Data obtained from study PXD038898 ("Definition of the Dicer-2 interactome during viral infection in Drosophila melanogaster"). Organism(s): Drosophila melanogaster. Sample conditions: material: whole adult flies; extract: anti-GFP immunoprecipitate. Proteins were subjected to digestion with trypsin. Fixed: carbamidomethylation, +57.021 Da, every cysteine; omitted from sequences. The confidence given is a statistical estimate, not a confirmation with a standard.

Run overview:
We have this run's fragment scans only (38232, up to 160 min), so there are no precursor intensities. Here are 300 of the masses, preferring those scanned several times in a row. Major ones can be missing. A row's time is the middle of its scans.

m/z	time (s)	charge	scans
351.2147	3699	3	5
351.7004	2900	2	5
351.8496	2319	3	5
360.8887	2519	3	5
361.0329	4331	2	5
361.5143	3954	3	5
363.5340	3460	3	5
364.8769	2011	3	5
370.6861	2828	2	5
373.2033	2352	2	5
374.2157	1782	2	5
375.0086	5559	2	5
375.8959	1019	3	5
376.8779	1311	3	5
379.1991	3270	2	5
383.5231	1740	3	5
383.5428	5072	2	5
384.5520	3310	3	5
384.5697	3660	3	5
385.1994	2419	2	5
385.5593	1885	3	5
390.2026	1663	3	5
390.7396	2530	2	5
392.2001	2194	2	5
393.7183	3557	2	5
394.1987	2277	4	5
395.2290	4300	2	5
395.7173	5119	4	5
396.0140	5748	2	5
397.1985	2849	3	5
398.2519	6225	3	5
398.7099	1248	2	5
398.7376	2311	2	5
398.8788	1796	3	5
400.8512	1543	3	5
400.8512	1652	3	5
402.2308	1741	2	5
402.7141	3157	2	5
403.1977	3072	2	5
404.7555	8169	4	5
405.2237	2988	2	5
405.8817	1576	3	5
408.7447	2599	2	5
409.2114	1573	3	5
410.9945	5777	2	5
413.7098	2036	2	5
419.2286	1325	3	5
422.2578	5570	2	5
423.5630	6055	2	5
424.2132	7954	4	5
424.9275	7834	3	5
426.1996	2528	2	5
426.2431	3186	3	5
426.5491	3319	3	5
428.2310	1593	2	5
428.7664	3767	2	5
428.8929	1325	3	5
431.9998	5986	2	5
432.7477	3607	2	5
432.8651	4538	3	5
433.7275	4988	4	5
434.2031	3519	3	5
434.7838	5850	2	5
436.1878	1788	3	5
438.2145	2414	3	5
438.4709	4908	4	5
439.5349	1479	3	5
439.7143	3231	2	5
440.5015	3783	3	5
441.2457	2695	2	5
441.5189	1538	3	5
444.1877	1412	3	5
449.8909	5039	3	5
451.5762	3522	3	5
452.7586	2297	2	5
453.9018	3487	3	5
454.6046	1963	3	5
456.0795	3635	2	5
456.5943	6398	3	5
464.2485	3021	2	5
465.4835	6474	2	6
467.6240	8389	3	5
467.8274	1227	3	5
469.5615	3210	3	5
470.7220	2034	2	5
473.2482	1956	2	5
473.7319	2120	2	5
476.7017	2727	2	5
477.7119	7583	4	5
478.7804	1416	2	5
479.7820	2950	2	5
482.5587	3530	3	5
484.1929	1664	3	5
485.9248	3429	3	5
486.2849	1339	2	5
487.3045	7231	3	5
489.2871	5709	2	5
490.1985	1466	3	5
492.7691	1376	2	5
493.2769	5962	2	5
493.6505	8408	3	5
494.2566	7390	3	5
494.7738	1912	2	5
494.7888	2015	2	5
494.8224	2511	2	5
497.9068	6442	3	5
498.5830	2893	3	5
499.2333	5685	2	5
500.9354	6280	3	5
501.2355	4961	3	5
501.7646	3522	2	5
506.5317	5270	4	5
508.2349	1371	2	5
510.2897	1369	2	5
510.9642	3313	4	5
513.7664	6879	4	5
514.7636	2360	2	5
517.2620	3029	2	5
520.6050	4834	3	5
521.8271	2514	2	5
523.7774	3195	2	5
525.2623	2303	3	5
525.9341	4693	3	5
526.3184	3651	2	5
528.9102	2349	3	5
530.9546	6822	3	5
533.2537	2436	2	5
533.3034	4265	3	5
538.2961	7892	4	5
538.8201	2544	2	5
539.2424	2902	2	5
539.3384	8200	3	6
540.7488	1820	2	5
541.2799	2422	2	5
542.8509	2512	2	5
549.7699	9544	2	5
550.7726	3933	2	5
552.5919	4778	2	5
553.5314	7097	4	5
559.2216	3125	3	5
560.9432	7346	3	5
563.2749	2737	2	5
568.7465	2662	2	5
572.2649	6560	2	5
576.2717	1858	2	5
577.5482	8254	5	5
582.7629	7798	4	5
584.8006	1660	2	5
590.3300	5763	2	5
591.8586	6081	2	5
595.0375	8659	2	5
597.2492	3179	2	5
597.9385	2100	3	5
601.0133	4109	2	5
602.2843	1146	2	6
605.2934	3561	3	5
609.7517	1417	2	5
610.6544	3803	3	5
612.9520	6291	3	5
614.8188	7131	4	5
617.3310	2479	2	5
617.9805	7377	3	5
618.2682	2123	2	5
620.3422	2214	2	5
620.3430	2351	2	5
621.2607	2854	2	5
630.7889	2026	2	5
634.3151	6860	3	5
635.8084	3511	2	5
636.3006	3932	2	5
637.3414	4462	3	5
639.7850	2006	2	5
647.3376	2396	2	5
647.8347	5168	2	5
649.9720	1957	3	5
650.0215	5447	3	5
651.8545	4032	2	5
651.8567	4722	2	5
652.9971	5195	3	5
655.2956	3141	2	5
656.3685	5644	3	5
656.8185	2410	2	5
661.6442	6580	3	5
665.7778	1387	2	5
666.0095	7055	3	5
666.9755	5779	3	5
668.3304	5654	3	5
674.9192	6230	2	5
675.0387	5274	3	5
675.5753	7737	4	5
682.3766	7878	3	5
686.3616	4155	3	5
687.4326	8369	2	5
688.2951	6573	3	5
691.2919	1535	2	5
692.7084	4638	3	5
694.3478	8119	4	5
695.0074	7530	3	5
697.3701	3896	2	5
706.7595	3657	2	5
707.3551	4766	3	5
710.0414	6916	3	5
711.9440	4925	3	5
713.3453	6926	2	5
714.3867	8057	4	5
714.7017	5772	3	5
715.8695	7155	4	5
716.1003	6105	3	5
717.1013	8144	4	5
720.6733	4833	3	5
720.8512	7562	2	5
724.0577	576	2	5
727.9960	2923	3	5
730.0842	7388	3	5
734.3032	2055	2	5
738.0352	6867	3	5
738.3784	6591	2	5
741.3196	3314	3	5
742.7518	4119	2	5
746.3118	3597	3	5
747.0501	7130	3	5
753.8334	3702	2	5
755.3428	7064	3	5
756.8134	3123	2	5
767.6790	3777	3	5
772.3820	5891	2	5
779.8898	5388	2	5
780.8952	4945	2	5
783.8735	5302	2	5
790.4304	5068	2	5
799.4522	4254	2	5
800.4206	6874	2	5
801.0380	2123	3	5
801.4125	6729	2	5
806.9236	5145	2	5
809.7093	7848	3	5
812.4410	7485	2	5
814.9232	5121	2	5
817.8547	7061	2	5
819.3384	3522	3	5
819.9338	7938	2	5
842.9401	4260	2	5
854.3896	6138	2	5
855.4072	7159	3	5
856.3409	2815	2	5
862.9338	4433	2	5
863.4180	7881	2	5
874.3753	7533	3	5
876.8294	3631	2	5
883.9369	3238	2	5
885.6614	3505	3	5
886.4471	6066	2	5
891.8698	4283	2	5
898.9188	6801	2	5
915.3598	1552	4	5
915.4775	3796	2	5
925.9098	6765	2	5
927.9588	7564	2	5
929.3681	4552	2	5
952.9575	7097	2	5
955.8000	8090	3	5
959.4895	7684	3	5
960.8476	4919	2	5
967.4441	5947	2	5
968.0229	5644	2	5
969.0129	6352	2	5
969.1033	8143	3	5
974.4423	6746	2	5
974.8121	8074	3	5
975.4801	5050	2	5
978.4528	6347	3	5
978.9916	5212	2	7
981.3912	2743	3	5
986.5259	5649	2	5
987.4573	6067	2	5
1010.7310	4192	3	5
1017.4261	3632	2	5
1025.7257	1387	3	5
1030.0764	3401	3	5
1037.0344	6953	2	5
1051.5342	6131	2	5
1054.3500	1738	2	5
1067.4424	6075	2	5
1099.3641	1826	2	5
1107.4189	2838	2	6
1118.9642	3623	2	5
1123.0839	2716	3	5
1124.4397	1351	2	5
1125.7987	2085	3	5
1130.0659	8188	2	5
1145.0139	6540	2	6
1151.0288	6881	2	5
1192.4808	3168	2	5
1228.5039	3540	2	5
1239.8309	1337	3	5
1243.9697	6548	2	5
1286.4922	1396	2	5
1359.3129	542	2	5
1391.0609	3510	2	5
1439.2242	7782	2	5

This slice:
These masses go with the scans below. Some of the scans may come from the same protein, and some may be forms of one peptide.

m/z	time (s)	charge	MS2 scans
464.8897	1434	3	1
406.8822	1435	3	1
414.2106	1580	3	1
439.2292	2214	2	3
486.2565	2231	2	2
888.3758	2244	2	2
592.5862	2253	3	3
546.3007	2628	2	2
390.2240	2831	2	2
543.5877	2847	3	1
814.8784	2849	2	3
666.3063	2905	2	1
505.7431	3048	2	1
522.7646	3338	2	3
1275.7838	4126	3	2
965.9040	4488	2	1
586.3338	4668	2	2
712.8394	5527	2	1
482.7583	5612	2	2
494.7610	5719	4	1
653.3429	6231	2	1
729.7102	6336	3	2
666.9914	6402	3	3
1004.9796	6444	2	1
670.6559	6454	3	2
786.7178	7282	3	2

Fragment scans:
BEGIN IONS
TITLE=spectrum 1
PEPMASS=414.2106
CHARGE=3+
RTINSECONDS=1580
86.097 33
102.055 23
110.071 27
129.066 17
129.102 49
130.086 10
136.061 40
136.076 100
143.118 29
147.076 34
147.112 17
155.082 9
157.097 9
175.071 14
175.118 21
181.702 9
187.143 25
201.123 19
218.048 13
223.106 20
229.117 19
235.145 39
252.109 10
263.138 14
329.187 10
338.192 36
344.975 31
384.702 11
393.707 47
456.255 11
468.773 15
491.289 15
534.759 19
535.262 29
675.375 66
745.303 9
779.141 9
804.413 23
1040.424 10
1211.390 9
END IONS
Fragment assignments: 102.055 [immonium E], 136.076 [immonium Y], 147.076 [a2], 175.071 [b2], 175.118 [y1], 329.187 [y6-H2O²⁺], 338.192 [y6²⁺], 393.707 [y7-H2O²⁺], 491.289 [y4], 675.375 [y6], 804.413 [y7]
Putative peptide: SSYVEPSSTKR
Assignment confidence: high
Protein: Survival of motor neuron-related-splicing factor 30 (Spf30, Q95RI7)

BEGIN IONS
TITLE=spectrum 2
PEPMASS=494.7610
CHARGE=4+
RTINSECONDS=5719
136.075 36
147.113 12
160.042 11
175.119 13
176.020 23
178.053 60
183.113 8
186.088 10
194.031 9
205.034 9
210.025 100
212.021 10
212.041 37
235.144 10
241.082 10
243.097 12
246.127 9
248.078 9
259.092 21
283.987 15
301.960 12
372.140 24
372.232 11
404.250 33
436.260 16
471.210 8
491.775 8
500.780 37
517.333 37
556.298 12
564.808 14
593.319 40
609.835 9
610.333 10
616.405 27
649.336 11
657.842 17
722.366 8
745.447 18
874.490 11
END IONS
Fragment assignments: 136.075 [immonium Y], 175.119 [y1], 372.232 [y6²⁺], 436.260 [y7²⁺], 491.775 [y8-H2O²⁺], 500.780 [y8²⁺], 556.298 [y9-NH3²⁺], 564.808 [y9²⁺], 593.319 [y10²⁺], 649.336 [y11-NH3²⁺], 657.842 [y11²⁺], 722.366 [y12²⁺]
Putative peptide: LKGAYEEGQEQLEAVRR
Assignment confidence: high
Protein: Myosin heavy chain, muscle (Mhc, P05661)

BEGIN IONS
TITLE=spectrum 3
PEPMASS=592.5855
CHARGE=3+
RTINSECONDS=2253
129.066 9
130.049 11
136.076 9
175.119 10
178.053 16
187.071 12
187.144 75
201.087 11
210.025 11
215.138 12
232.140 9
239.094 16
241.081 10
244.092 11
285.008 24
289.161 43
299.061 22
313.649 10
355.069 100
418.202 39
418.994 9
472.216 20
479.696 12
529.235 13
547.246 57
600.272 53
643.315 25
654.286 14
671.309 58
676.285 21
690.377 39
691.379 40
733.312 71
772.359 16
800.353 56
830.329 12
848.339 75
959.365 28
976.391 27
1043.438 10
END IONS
Fragment assignments: 175.119 [y1], 187.071 [int GE], 201.087 [int AE], 232.140 [y2], 244.092 [int QD], 289.161 [y3], 418.202 [y4], 472.216 [b4], 479.696 [y9-H2O²⁺], 529.235 [y5-H2O], 547.246 [y5], 600.272 [b5], 643.315 [a6], 654.286 [b6-NH3], 671.309 [b6], 676.285 [y6], 733.312 [y7], 772.359 [a7], 800.353 [b7], 830.329 [y8-H2O], 848.339 [y8], 959.365 [y9-NH3], 976.391 [y9], 1043.438 [b9]
Putative peptide: GREEQAEQDGEEEGGR
Assignment confidence: high
Protein: Myosin heavy chain, muscle (Mhc, P05661)

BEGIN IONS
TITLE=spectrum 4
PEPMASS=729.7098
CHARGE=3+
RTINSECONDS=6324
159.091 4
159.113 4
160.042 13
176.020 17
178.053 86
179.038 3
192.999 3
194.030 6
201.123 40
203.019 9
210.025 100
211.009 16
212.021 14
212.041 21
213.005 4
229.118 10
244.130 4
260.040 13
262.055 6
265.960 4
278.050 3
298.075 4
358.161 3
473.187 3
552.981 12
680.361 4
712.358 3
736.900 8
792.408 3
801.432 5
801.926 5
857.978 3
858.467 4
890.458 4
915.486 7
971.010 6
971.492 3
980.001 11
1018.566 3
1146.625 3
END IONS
Fragment assignments: 201.123 [a2], 229.118 [b2], 358.161 [b3], 473.187 [b4], 680.361 [y12²⁺], 736.900 [y13²⁺], 792.408 [y14-H2O²⁺], 801.432 [y14²⁺], 857.978 [y15²⁺], 890.458 [y8], 915.486 [y16²⁺], 971.010 [y17-H2O²⁺], 971.492 [y17-NH3²⁺], 980.001 [y17²⁺], 1018.566 [y9], 1146.625 [y10]
Putative peptide: DIEDLELNVQKAEQDKATK
Assignment confidence: high
Protein: Myosin heavy chain, muscle (Mhc, P05661)

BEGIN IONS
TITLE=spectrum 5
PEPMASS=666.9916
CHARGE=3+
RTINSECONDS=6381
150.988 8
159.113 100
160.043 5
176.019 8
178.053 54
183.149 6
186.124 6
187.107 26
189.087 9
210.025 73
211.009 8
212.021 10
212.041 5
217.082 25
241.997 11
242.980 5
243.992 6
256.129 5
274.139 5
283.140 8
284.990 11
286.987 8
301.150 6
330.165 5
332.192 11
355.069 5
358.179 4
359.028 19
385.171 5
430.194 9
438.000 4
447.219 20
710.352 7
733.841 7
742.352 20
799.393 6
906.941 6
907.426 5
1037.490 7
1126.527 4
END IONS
Fragment assignments: 159.113 [a2], 187.107 [b2], 256.129 [b3-H2O], 274.139 [b3], 330.165 [int SEL], 358.179 [int PIM(ox)], 385.171 [b4-H2O], 430.194 [y4-NH3], 447.219 [y4], 710.352 [y12-CH4SO²⁺], 733.841 [y12-NH3²⁺], 742.352 [y12²⁺], 1126.527 [y9]
Putative peptide: SVSELPIM(ox)HQDWLNGKE
Assignment confidence: medium
Competing matches: SVSELP(ox)IMHQDWLNGKE (very low)

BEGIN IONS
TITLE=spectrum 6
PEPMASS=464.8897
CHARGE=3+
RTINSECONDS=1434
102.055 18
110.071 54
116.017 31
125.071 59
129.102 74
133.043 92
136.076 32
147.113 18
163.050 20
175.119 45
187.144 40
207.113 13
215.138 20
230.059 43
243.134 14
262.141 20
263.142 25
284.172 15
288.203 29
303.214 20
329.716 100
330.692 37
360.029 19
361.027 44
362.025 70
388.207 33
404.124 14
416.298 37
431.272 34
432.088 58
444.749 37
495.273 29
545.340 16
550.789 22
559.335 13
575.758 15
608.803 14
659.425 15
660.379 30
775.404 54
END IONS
Fragment assignments: 102.055 [immonium E], 133.043 [a1], 175.119 [y1], 303.214 [y2], 330.692 [y5²⁺], 388.207 [y6²⁺], 404.124 [b3], 431.272 [y3], 444.749 [y7²⁺], 495.273 [y8²⁺], 550.789 [y9-H2O²⁺], 559.335 [y4], 660.379 [y5], 775.404 [y6]
Putative peptide: CNETLDTQQKR
Assignment confidence: high
Protein: Myosin heavy chain, muscle (Mhc, P05661)

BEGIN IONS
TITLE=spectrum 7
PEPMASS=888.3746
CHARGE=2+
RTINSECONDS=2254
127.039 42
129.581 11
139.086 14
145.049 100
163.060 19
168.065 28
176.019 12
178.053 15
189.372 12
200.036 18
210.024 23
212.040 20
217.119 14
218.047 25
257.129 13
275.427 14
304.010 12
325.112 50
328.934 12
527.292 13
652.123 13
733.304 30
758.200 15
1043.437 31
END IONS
Fragment assignments: 733.304 [y7], 1043.437 [b9]
Putative peptide: GREEQAEQDGEEEGGR
Assignment confidence: low
Protein: Myosin heavy chain, muscle (Mhc, P05661), if the peptide is right

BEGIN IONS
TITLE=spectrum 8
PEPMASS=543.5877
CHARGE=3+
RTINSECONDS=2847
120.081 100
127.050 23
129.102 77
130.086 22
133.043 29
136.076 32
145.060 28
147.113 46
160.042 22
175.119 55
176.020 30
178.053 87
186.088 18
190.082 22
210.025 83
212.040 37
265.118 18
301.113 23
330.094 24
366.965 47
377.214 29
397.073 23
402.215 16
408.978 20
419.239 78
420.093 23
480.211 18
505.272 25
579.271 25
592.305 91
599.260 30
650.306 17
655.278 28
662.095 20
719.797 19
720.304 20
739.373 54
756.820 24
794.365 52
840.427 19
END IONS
Fragment assignments: 120.081 [immonium F], 127.050 [b2-H2O], 145.060 [b2], 175.119 [y1], 377.214 [y3], 505.272 [y4], 592.305 [y5], 739.373 [y6], 840.427 [y7]
Putative peptide: GSEQQTSATFSQTTR
Assignment confidence: high
Protein: Eukaryotic translation initiation factor 4G1, isoform B (eIF4G1, A8DZ29)

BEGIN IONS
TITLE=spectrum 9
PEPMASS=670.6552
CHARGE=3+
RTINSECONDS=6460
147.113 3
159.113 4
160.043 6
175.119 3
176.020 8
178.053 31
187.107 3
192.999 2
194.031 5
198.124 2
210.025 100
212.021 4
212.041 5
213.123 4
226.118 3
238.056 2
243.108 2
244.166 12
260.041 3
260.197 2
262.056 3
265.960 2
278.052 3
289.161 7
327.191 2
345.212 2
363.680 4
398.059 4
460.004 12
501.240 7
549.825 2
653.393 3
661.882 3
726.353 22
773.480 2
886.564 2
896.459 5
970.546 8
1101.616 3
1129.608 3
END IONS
Fragment assignments: 175.119 [y1], 243.108 [b2], 289.161 [y2], 363.680 [y6²⁺], 501.240 [y4], 726.353 [y6], 896.459 [y8]
Putative peptide: NQGDWSPTGGIGLPQPDNR isolated at M+1
Assignment confidence: fairly high
Protein: LD12305p (Dmel\CG4115, Q9VGA3)

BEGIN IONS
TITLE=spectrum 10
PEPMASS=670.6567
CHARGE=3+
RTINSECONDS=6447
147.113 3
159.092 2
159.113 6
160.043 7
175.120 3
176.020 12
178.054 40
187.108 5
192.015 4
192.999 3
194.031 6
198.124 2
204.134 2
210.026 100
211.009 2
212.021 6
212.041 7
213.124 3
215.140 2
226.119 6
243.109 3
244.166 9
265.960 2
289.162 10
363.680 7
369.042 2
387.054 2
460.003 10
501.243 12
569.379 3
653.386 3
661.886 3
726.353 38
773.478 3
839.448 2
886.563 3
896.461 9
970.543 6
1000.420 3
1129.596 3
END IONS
Fragment assignments: 159.092 [immonium W], 175.120 [y1], 243.109 [b2], 289.162 [y2], 363.680 [y6²⁺], 501.243 [y4], 726.353 [y6], 839.448 [y7], 896.461 [y8], 1000.420 [b10]
Putative peptide: NQGDWSPTGGIGLPQPDNR isolated at M+1
Assignment confidence: fairly high
Protein: LD12305p (Dmel\CG4115, Q9VGA3)

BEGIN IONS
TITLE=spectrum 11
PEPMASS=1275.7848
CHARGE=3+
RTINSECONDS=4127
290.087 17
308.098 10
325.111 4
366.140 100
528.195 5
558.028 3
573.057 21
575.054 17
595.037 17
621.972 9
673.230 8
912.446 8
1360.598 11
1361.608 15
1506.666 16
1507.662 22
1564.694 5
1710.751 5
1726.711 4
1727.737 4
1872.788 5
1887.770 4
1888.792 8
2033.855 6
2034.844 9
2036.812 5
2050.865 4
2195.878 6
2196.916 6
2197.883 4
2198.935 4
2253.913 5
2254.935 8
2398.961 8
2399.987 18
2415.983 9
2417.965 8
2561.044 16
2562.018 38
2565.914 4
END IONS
Fragment assignments: -
Putative peptide: no confident match

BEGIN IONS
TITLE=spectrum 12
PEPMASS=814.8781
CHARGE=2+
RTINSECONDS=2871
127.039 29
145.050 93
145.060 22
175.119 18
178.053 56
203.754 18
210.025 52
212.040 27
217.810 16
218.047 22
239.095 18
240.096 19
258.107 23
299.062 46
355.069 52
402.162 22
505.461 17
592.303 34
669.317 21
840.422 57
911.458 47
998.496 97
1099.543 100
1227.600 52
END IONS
The same neutral mass as scan 8, at another charge and at about the same time. The peaks in common include that scan's b2, y1, y5 and y7.
Fragment assignments: 145.060 [b2], 175.119 [y1], 240.096 [int EQ-H2O], 258.107 [int EQ], 402.162 [b4], 592.303 [y5], 669.317 [y12-H2O²⁺], 840.422 [y7], 911.458 [y8], 998.496 [y9], 1099.543 [y10], 1227.600 [y11]
Putative peptide: GSEQQTSATFSQTTR
Assignment confidence: high
Protein: Eukaryotic translation initiation factor 4G1, isoform B (eIF4G1, A8DZ29)

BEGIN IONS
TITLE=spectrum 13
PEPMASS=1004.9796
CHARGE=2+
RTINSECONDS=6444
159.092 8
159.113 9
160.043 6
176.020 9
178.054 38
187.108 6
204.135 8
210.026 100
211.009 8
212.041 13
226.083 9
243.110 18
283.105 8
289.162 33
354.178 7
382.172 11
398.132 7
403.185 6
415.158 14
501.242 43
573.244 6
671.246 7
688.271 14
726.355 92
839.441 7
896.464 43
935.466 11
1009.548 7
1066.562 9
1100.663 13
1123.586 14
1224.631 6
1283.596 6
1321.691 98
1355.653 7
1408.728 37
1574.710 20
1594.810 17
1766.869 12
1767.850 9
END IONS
Fragment assignments: 159.092 [immonium W], 226.083 [b2-NH3], 243.110 [b2], 283.105 [b3-NH3], 289.162 [y2], 398.132 [b4-NH3], 415.158 [b4], 501.242 [y4], 671.246 [b6-NH3], 688.271 [b6], 726.355 [y6], 839.441 [y7], 896.464 [y8], 1009.548 [y9], 1066.562 [y10], 1123.586 [y11], 1224.631 [y12], 1283.596 [b13], 1321.691 [y13], 1408.728 [y14], 1594.810 [y15], 1766.869 [y17]
Putative peptide: NQGDWSPTGGIGLPQPDNR
Assignment confidence: high
Protein: LD12305p (Dmel\CG4115, Q9VGA3)

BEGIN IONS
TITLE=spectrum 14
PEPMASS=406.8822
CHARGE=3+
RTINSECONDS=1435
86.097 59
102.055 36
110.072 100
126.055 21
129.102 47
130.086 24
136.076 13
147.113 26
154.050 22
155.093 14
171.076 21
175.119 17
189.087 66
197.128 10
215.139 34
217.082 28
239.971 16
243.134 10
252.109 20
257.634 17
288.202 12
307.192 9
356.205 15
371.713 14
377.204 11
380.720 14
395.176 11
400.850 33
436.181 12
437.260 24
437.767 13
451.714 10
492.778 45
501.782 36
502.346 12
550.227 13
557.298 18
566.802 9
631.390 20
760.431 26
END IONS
Fragment assignments: 86.097 [immonium L/I], 102.055 [immonium E], 129.102 [y1-H2O], 130.086 [y1-NH3], 147.113 [y1], 189.087 [a2], 215.139 [int EL-CO], 217.082 [b2], 243.134 [int EL], 307.192 [y5-H2O²⁺], 371.713 [y6-H2O²⁺], 380.720 [y6²⁺], 437.260 [y7²⁺], 492.778 [y8-H2O²⁺], 501.782 [y8²⁺], 502.346 [y4], 557.298 [y9-H2O²⁺], 631.390 [y5], 760.431 [y6]
Putative peptide: SEELEEAKRK
Assignment confidence: high
Protein: Myosin heavy chain, muscle (Mhc, P05661)

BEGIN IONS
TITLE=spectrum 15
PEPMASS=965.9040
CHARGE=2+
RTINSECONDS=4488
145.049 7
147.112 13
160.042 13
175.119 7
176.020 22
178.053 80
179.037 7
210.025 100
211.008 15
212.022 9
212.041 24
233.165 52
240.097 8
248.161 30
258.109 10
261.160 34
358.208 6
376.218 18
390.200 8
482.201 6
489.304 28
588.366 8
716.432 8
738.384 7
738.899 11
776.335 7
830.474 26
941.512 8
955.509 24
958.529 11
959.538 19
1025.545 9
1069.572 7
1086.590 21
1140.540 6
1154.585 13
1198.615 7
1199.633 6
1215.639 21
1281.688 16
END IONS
Fragment assignments: -
Putative peptide: no peptide assigned

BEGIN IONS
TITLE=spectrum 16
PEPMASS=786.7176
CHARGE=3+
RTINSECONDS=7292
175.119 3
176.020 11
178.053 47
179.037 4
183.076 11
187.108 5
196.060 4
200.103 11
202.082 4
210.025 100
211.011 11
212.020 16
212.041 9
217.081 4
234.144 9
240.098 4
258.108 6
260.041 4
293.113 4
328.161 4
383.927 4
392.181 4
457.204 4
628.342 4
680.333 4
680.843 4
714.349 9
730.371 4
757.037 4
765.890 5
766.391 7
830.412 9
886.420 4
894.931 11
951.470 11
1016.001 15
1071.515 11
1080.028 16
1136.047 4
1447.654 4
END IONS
Fragment assignments: 183.076 [b2-NH3], 200.103 [b2], 234.144 [y2], 328.161 [b3], 457.204 [b4], 730.371 [y13²⁺], 765.890 [y14²⁺], 766.391 [y14²⁺ iso1], 830.412 [y15²⁺], 886.420 [y16-NH3²⁺], 894.931 [y16²⁺], 951.470 [y17²⁺], 1016.001 [y18²⁺], 1071.515 [y19-NH3²⁺], 1080.028 [y19²⁺]
Putative peptide: AQQELEEAEERADLAEQAISK
Assignment confidence: fairly high
Protein: Myosin heavy chain, muscle (Mhc, P05661)

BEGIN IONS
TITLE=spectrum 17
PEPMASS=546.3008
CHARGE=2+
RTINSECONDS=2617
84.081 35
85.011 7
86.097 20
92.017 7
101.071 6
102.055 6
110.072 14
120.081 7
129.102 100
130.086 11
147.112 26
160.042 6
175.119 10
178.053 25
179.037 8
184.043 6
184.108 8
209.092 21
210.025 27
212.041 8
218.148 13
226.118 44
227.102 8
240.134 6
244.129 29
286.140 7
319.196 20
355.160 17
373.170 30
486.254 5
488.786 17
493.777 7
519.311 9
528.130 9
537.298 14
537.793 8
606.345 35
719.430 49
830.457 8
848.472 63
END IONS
Fragment assignments: 84.081 [immonium K-NH3], 86.097 [immonium L/I], 102.055 [immonium E], 129.102 [y1-H2O], 130.086 [y1-NH3], 147.112 [y1], 218.148 [y2], 226.118 [b2-H2O], 227.102 [b2-NH3], 244.129 [b2], 319.196 [y3], 355.160 [b3-H2O], 373.170 [b3], 486.254 [b4], 488.786 [y9²⁺], 519.311 [y5], 537.298 [precursor-H2O²⁺], 606.345 [y6], 719.430 [y7], 830.457 [y8-H2O], 848.472 [y8]
Putative peptide: DKELSSITAK
Assignment confidence: high
Protein: Myosin heavy chain, muscle (Mhc, P05661)

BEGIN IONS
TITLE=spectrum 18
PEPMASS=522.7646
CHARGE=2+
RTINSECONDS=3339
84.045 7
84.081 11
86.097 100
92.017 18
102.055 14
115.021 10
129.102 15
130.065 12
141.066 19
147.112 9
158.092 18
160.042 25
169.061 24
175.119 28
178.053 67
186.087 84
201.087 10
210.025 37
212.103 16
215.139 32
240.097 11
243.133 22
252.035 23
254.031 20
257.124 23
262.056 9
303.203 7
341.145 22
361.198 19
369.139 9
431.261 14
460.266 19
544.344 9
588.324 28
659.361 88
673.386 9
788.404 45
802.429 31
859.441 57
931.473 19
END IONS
Fragment assignments: 84.045 [immonium E-H2O], 102.055 [immonium E], 158.092 [a2], 169.061 [b2-NH3], 175.119 [y1], 186.087 [b2], 201.087 [int AE], 240.097 [b3-NH3], 257.124 [b3], 361.198 [y2], 369.139 [b4-NH3], 460.266 [y3], 588.324 [y4], 659.361 [y5], 788.404 [y6], 859.441 [y7]
Putative peptide: ANAEAQVWR
Assignment confidence: high
Protein: Myosin heavy chain, muscle (Mhc, P05661)

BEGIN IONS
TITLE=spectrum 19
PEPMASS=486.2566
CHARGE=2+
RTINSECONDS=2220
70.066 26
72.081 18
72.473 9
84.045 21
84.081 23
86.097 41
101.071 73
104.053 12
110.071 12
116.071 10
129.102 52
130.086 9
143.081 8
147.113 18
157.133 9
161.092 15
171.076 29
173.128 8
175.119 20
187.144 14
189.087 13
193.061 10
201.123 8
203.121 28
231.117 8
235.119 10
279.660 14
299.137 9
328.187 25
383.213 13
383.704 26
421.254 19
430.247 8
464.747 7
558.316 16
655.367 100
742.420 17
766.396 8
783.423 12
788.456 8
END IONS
Fragment assignments: 70.066 [immonium P], 72.081 [immonium V], 84.045 [immonium Q-NH3], 101.071 [immonium Q], 110.071 [immonium H], 161.092 [a2], 171.076 [b2-H2O], 175.119 [y1], 189.087 [b2], 235.119 [int PH], 279.660 [y4²⁺], 299.137 [b3-H2O], 328.187 [y5²⁺], 383.704 [y6-NH3²⁺], 421.254 [y3], 558.316 [y4], 655.367 [y5], 766.396 [y6-NH3], 783.423 [y6]
Putative peptide: STQPHFVR
Assignment confidence: high
Protein: Myosin heavy chain, muscle (Mhc, P05661)

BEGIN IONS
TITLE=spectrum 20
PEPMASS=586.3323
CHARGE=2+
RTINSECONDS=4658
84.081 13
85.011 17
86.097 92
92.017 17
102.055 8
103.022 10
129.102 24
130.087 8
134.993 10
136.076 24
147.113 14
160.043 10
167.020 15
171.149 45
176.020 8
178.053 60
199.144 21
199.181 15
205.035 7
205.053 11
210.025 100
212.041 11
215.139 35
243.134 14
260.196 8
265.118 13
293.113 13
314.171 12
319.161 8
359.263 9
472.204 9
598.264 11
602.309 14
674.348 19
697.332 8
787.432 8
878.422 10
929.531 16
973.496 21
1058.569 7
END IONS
Fragment assignments: 84.081 [immonium K-NH3], 86.097 [immonium L/I], 102.055 [immonium E], 129.102 [y1-H2O], 130.087 [y1-NH3], 147.113 [y1], 215.139 [a2], 243.134 [b2], 260.196 [y2], 359.263 [y3], 472.204 [int DEQV], 929.531 [y8], 1058.569 [y9]
Putative peptide: LEDEQVVVLK
Assignment confidence: high
Protein: Myosin heavy chain, muscle (Mhc, P05661)
Apparently also in the isolation window: VVDALGNAIDGK (2+), giving 199.144 [b2], 314.171 [b3], 319.161 [y3], 674.348 [y7], 787.432 [y8], 973.496 [y10]

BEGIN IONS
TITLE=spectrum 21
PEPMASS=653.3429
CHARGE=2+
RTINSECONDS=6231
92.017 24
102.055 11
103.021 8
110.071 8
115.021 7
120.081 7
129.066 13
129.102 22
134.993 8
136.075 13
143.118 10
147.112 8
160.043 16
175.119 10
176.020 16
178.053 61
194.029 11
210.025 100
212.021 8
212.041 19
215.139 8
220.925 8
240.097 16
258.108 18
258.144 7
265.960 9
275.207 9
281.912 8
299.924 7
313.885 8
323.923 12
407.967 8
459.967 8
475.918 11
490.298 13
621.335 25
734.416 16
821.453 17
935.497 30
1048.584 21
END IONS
Fragment assignments: 102.055 [a1], 175.119 [y1], 240.097 [b2-H2O], 258.108 [b2], 490.298 [y4], 621.335 [y5], 734.416 [y6], 821.453 [y7], 935.497 [y8], 1048.584 [y9]
Putative peptide: EQLNSLMTTLR
Assignment confidence: high
Protein: Myosin heavy chain, muscle (Mhc, P05661)

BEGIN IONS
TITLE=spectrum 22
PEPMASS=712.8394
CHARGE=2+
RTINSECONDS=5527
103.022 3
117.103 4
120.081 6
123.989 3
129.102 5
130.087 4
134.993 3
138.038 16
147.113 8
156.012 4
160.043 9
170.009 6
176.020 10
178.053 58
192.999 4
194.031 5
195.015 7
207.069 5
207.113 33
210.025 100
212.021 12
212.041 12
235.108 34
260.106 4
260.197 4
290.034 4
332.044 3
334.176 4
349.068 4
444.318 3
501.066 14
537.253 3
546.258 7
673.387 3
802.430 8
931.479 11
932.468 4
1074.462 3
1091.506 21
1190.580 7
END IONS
Fragment assignments: 120.081 [immonium F], 129.102 [y1-H2O], 130.087 [y1-NH3], 147.113 [y1], 207.113 [a2], 235.108 [b2], 260.197 [y2], 334.176 [b3], 444.318 [y4], 537.253 [y9-H2O²⁺], 546.258 [y9²⁺], 673.387 [y6], 802.430 [y7], 931.479 [y8], 1091.506 [y9], 1190.580 [y10]
Putative peptide: SFVCEENDALLK
Assignment confidence: high
Protein: LD12305p (Dmel\CG4115, Q9VGA3)

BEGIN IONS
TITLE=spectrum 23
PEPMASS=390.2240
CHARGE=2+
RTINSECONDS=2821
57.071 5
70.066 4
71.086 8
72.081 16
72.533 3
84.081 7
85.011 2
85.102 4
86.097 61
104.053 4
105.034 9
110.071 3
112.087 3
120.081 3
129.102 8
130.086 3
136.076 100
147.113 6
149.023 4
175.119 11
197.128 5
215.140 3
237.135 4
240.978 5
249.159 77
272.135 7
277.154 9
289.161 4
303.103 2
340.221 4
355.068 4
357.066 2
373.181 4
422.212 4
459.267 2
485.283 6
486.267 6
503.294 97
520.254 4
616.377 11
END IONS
Fragment assignments: 86.097 [immonium L/I], 112.087 [immonium R-NH3], 136.076 [immonium Y], 175.119 [y1], 249.159 [a2], 277.154 [b2], 485.283 [y5-H2O], 486.267 [y5-NH3], 503.294 [y5], 616.377 [y6]
Putative peptide: YIGSLAR
Assignment confidence: medium
Protein: Neuropeptide-like 1 (Nplp1, Q9W0W6), if the peptide is right

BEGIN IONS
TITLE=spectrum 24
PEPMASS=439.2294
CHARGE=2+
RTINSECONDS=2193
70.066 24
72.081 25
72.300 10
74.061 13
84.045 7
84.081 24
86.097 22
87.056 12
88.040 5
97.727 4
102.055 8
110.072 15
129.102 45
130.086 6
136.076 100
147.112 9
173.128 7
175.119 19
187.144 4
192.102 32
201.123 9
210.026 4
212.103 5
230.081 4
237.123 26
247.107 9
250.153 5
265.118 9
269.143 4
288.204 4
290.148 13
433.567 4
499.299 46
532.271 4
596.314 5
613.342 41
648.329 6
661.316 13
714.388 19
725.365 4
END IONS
Fragment assignments: 70.066 [immonium P], 74.061 [immonium T], 86.097 [immonium L/I], 87.056 [immonium N], 136.076 [immonium Y], 175.119 [y1], 212.103 [int NP], 237.123 [a2], 247.107 [b2-H2O], 250.153 [y4²⁺], 265.118 [b2], 288.204 [y2], 499.299 [y4], 596.314 [y5-NH3], 613.342 [y5], 714.388 [y6]
Putative peptide: YTNPNLR
Assignment confidence: high
Protein: LD12305p (Dmel\CG4115, Q9VGA3)

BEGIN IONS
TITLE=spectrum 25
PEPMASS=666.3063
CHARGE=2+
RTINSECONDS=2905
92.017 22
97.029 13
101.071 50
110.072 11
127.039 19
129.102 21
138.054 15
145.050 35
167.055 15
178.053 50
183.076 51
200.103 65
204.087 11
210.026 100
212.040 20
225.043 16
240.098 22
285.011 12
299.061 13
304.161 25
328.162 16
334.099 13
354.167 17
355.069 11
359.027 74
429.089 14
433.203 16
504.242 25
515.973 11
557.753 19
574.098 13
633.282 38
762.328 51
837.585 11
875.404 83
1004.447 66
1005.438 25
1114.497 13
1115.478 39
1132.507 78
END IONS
Fragment assignments: 101.071 [immonium Q], 183.076 [b2-NH3], 200.103 [b2], 304.161 [y2], 328.162 [b3], 433.203 [y3], 504.242 [y4], 557.753 [y9-H2O²⁺], 633.282 [y5], 762.328 [y6], 875.404 [y7], 1004.447 [y8], 1114.497 [y9-H2O], 1115.478 [y9-NH3], 1132.507 [y9]
Putative peptide: AQQELEEAEER
Assignment confidence: high
Protein: Myosin heavy chain, muscle (Mhc, P05661)

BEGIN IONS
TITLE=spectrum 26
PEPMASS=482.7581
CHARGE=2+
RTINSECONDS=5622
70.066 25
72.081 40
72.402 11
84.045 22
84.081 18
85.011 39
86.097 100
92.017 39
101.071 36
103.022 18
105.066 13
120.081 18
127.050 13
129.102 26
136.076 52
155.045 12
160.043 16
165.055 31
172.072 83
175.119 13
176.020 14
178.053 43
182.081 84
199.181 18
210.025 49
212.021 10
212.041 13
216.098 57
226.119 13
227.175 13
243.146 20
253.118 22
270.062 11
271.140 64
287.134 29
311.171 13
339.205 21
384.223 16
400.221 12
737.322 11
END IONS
Fragment assignments: 72.081 [immonium V], 84.045 [immonium Q-NH3], 86.097 [immonium L/I], 101.071 [immonium Q], 136.076 [immonium Y], 155.045 [b2-NH3], 172.072 [b2], 182.081 [y1], 199.181 [int IL-CO], 216.098 [int SQ], 227.175 [int IL], 243.146 [a3], 253.118 [y2], 271.140 [b3], 287.134 [int SQA], 384.223 [b4], 400.221 [int LSQA]
Putative peptide: GNVILSQAY
Assignment confidence: high
Protein: Histone H2A.v (His2Av, P08985)

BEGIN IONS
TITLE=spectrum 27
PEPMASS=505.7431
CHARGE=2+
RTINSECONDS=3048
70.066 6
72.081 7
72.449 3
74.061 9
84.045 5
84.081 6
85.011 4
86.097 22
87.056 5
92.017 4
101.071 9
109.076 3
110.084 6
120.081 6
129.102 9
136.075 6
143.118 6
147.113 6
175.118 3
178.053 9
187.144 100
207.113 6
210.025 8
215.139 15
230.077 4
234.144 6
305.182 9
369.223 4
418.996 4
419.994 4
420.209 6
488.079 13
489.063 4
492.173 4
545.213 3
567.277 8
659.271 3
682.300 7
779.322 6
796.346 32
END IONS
Fragment assignments: 74.061 [a1], 84.081 [immonium K-NH3], 86.097 [immonium L/I], 87.056 [immonium N], 120.081 [immonium F], 129.102 [y1-H2O], 147.113 [y1], 187.144 [a2], 215.139 [b2], 230.077 [int ND], 234.144 [y2], 305.182 [y3], 420.209 [y4], 492.173 [int NDFD], 567.277 [y5], 682.300 [y6], 779.322 [y7-NH3], 796.346 [y7]
Putative peptide: TLNDFDASK
Assignment confidence: high
Protein: Myosin heavy chain, muscle (Mhc, P05661)

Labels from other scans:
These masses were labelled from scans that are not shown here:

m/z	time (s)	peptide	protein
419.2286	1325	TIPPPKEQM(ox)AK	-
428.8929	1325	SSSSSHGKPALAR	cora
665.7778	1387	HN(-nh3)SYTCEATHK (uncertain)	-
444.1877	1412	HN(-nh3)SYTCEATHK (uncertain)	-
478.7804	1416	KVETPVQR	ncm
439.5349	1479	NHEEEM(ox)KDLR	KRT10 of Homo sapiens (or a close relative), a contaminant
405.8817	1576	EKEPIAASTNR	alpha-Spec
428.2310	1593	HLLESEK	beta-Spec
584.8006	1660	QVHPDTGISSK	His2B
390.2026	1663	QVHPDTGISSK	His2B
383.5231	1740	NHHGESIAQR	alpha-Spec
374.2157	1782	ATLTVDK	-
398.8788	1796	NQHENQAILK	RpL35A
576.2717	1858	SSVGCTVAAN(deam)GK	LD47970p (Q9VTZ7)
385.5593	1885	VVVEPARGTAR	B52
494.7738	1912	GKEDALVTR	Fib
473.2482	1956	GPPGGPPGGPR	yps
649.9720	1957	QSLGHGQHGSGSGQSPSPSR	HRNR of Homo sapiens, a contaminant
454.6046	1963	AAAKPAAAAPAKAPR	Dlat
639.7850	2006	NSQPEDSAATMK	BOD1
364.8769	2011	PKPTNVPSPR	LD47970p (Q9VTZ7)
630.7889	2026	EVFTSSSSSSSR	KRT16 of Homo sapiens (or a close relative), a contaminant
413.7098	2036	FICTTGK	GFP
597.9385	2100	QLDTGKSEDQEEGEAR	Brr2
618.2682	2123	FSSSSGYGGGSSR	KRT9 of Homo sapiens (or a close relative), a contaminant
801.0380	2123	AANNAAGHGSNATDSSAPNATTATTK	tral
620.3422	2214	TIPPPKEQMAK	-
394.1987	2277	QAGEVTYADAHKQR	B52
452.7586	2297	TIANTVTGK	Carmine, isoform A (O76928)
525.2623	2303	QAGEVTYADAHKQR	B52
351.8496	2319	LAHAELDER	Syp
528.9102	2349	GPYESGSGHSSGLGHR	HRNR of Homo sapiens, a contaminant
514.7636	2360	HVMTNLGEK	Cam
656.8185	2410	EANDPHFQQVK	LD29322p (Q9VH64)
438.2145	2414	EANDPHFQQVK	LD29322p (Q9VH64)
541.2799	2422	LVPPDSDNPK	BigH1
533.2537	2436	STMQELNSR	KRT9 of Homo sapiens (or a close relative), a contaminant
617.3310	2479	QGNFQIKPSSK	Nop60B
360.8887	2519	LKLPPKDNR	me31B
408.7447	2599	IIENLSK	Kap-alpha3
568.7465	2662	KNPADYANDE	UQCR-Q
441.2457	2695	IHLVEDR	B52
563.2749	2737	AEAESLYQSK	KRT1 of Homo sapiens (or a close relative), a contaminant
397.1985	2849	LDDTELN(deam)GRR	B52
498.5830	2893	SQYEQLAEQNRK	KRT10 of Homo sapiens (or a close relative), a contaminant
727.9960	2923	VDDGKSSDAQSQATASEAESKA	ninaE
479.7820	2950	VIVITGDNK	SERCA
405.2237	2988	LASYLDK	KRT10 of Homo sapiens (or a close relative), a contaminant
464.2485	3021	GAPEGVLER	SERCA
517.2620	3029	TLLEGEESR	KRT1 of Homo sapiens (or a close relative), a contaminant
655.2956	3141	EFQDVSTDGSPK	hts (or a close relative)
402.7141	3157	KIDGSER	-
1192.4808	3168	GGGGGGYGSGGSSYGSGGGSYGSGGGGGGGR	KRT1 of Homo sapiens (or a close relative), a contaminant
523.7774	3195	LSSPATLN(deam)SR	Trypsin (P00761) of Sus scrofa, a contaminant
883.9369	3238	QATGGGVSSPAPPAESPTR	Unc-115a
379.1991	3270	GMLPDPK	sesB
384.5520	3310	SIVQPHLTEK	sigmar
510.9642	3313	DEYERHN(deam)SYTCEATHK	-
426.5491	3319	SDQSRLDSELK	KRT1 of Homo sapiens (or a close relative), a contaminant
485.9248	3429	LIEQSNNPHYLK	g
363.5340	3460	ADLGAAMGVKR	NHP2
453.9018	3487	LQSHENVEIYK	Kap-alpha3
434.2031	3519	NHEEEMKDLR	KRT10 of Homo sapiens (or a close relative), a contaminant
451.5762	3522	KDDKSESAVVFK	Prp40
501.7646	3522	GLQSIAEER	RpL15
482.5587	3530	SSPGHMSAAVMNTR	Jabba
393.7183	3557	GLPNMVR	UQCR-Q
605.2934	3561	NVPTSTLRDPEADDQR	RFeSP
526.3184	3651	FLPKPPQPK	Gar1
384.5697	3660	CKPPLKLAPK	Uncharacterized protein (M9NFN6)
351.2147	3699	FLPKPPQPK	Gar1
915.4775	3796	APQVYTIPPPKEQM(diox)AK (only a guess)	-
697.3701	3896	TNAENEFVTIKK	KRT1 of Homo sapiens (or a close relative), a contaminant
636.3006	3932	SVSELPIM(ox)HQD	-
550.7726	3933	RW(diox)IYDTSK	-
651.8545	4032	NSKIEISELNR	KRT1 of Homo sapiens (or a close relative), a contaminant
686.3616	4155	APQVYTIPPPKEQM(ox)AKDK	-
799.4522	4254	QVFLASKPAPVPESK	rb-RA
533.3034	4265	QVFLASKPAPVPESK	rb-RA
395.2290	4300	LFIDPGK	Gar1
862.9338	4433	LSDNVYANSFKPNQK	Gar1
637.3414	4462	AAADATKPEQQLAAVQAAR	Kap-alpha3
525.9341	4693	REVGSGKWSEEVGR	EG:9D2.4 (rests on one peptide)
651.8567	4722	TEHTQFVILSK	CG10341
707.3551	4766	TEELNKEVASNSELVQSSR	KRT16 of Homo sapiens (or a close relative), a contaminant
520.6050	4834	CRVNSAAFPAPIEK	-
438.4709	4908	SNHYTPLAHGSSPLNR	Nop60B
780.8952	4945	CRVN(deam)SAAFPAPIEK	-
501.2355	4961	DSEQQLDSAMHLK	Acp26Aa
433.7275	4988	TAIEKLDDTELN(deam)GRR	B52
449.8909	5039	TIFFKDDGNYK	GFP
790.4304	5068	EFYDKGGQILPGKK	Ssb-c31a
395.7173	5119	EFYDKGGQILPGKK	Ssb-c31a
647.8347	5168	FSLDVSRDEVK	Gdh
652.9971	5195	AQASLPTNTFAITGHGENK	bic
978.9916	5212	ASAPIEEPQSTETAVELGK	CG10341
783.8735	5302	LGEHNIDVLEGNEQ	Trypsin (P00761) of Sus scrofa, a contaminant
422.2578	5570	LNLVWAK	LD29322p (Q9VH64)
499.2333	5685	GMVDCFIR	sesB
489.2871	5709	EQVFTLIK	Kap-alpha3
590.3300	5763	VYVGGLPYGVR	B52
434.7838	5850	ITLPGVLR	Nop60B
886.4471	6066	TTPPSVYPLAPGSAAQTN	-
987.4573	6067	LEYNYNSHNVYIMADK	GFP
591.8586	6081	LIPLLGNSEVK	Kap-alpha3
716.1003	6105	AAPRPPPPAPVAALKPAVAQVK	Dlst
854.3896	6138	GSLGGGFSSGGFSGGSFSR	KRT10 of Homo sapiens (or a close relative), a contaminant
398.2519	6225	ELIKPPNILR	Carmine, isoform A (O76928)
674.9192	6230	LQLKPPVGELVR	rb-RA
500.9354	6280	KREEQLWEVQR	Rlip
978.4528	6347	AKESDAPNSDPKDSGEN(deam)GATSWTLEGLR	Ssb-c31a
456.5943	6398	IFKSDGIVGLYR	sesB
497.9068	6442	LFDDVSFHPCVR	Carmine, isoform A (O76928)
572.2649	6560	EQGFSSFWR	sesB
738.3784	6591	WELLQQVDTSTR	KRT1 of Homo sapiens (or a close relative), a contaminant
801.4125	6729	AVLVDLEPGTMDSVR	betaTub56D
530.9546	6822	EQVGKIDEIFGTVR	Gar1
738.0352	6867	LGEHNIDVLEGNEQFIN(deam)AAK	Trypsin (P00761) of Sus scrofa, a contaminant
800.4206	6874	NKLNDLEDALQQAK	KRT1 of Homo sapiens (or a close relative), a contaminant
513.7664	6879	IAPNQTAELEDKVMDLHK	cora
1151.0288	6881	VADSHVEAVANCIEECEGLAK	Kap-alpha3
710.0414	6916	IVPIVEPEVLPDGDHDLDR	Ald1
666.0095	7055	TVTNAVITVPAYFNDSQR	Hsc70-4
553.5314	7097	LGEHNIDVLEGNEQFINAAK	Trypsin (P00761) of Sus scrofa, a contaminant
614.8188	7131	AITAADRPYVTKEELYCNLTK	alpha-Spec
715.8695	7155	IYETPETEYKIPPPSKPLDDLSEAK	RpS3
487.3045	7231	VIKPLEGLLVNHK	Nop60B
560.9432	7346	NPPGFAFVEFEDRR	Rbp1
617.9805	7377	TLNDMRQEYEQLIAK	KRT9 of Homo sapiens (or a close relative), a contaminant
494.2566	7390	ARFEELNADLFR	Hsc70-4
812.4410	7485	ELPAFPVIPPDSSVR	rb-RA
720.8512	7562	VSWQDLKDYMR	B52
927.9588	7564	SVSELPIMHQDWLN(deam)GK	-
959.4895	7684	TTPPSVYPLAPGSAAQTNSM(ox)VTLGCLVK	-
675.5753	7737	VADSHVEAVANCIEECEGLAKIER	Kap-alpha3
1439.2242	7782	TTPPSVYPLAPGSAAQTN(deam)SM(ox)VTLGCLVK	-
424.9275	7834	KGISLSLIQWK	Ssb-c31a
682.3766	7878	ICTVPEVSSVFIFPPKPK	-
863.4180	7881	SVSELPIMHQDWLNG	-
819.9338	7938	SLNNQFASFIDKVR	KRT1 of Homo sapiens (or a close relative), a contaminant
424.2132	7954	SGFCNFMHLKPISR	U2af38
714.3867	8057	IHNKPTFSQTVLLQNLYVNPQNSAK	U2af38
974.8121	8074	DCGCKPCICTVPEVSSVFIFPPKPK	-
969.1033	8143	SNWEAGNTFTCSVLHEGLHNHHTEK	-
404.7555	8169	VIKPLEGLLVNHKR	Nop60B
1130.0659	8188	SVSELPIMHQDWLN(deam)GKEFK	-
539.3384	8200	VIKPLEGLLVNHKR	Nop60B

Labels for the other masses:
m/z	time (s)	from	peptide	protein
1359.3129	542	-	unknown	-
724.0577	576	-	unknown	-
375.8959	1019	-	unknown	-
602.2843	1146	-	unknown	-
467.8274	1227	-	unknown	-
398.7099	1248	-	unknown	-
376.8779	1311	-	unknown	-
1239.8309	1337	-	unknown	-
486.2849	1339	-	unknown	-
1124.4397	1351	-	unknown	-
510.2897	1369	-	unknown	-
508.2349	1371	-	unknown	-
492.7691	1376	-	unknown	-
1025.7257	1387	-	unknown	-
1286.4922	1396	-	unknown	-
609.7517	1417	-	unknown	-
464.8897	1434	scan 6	CNETLDTQQKR	Mhc
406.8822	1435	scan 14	SEELEEAKRK	Mhc
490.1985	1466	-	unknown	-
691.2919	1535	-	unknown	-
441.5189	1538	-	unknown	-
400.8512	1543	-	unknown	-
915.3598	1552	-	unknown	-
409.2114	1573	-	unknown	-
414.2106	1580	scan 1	SSYVEPSSTKR	Spf30
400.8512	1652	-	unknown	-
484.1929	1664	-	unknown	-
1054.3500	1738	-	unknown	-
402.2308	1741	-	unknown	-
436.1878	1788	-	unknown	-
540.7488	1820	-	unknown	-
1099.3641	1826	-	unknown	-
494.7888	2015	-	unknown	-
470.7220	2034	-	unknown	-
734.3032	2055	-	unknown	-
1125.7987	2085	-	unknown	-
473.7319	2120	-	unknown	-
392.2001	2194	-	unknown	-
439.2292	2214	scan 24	YTNPNLR	LD12305p (Q9VGA3)
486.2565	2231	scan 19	STQPHFVR	Mhc
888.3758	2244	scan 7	GREEQAEQDGEEEGGR (uncertain)	Mhc, if the peptide is right
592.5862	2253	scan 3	GREEQAEQDGEEEGGR	Mhc
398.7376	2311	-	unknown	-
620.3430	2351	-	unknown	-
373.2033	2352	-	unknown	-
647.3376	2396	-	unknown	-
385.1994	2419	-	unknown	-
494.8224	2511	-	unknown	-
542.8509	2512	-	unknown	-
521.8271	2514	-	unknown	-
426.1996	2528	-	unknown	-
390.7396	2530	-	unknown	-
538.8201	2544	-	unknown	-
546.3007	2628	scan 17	DKELSSITAK	Mhc
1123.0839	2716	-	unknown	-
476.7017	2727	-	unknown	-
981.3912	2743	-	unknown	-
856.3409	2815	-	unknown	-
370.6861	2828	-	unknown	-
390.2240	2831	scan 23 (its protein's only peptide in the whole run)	YIGSLAR (uncertain)	Nplp1, if the peptide is right (rests on one peptide)
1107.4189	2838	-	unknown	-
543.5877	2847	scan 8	GSEQQTSATFSQTTR	eIF4G1
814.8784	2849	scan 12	GSEQQTSATFSQTTR	eIF4G1
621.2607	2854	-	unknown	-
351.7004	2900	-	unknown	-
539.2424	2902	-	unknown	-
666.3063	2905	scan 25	AQQELEEAEER	Mhc
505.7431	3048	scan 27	TLNDFDASK	Mhc
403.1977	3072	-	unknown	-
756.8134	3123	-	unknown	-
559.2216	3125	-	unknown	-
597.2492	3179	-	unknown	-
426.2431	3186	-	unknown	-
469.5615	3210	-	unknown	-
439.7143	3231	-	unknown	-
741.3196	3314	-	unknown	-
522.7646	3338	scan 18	ANAEAQVWR	Mhc
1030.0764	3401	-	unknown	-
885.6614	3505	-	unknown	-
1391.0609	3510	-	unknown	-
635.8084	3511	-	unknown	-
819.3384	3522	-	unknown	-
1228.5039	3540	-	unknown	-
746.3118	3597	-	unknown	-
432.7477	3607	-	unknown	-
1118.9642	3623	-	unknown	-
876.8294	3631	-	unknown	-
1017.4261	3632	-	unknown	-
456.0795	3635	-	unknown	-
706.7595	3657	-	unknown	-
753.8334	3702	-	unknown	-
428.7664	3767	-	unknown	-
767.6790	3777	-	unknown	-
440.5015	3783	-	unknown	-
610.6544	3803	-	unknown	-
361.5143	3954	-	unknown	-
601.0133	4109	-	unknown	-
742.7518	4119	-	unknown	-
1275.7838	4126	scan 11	unknown	-
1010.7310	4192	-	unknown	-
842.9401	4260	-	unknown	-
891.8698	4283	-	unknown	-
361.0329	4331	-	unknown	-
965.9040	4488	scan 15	unknown	-
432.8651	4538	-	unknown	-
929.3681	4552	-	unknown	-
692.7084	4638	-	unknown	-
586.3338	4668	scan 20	LEDEQVVVLK	Mhc
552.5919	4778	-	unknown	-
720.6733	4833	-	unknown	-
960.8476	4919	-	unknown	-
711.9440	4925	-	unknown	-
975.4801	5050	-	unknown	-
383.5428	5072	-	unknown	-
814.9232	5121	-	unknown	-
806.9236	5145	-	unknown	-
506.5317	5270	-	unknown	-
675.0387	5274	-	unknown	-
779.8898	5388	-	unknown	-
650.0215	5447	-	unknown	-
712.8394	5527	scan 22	SFVCEENDALLK	LD12305p (Q9VGA3)
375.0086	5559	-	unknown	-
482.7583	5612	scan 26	GNVILSQAY	His2Av
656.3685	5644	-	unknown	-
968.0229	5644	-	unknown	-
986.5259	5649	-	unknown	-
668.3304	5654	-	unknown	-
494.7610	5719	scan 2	LKGAYEEGQEQLEAVRR	Mhc
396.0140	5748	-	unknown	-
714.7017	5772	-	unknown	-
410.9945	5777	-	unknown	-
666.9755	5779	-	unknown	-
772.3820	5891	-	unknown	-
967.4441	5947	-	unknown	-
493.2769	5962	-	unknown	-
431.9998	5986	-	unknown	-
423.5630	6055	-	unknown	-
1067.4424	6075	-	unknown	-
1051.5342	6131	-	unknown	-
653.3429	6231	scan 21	EQLNSLMTTLR	Mhc
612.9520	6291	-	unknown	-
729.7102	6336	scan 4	DIEDLELNVQKAEQDKATK	Mhc
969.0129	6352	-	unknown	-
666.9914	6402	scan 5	SVSELPIM(ox)HQDWLNGKE (site uncertain)	-
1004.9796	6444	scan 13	NQGDWSPTGGIGLPQPDNR	LD12305p (Q9VGA3)
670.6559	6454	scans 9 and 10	NQGDWSPTGGIGLPQPDNR isolated at M+1	LD12305p (Q9VGA3)
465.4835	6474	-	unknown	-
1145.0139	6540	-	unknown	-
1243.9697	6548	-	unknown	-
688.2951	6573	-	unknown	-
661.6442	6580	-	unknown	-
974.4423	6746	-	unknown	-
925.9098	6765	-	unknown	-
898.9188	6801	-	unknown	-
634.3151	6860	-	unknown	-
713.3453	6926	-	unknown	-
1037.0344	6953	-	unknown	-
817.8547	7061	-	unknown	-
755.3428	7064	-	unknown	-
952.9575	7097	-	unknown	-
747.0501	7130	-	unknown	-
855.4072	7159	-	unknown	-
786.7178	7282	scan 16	AQQELEEAEERADLAEQAISK	Mhc
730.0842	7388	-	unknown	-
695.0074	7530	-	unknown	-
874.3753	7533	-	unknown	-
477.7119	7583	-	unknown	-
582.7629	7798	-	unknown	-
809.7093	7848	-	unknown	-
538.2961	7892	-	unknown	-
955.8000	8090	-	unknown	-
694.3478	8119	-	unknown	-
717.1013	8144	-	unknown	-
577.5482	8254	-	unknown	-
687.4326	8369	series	likely an ethoxylated polymer, in a series 44.026 Da apart in neutral mass	-
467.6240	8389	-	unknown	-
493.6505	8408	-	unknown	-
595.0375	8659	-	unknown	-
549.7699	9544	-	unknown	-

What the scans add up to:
- Scans 2, 3, 4, 6, 14, 16, 17, 18, 19, 20, 21, 25 and 27: 13 peptides of Myosin heavy chain, muscle (Mhc, P05661). These scans cover residues 367-382, 442-452, 654-672, 952-970, 1083-1102, 1268-1276, 1363-1371, 1382-1391, 1483-1499 and 1898-1918 of its 1962 residues. Scan 7 may belong here too.
- Scans 9, 10, 13, 22 and 24: 3 peptides of LD12305p (Dmel\CG4115, Q9VGA3). These scans cover residues 145-163, 198-209 and 213-219 of its 220 residues.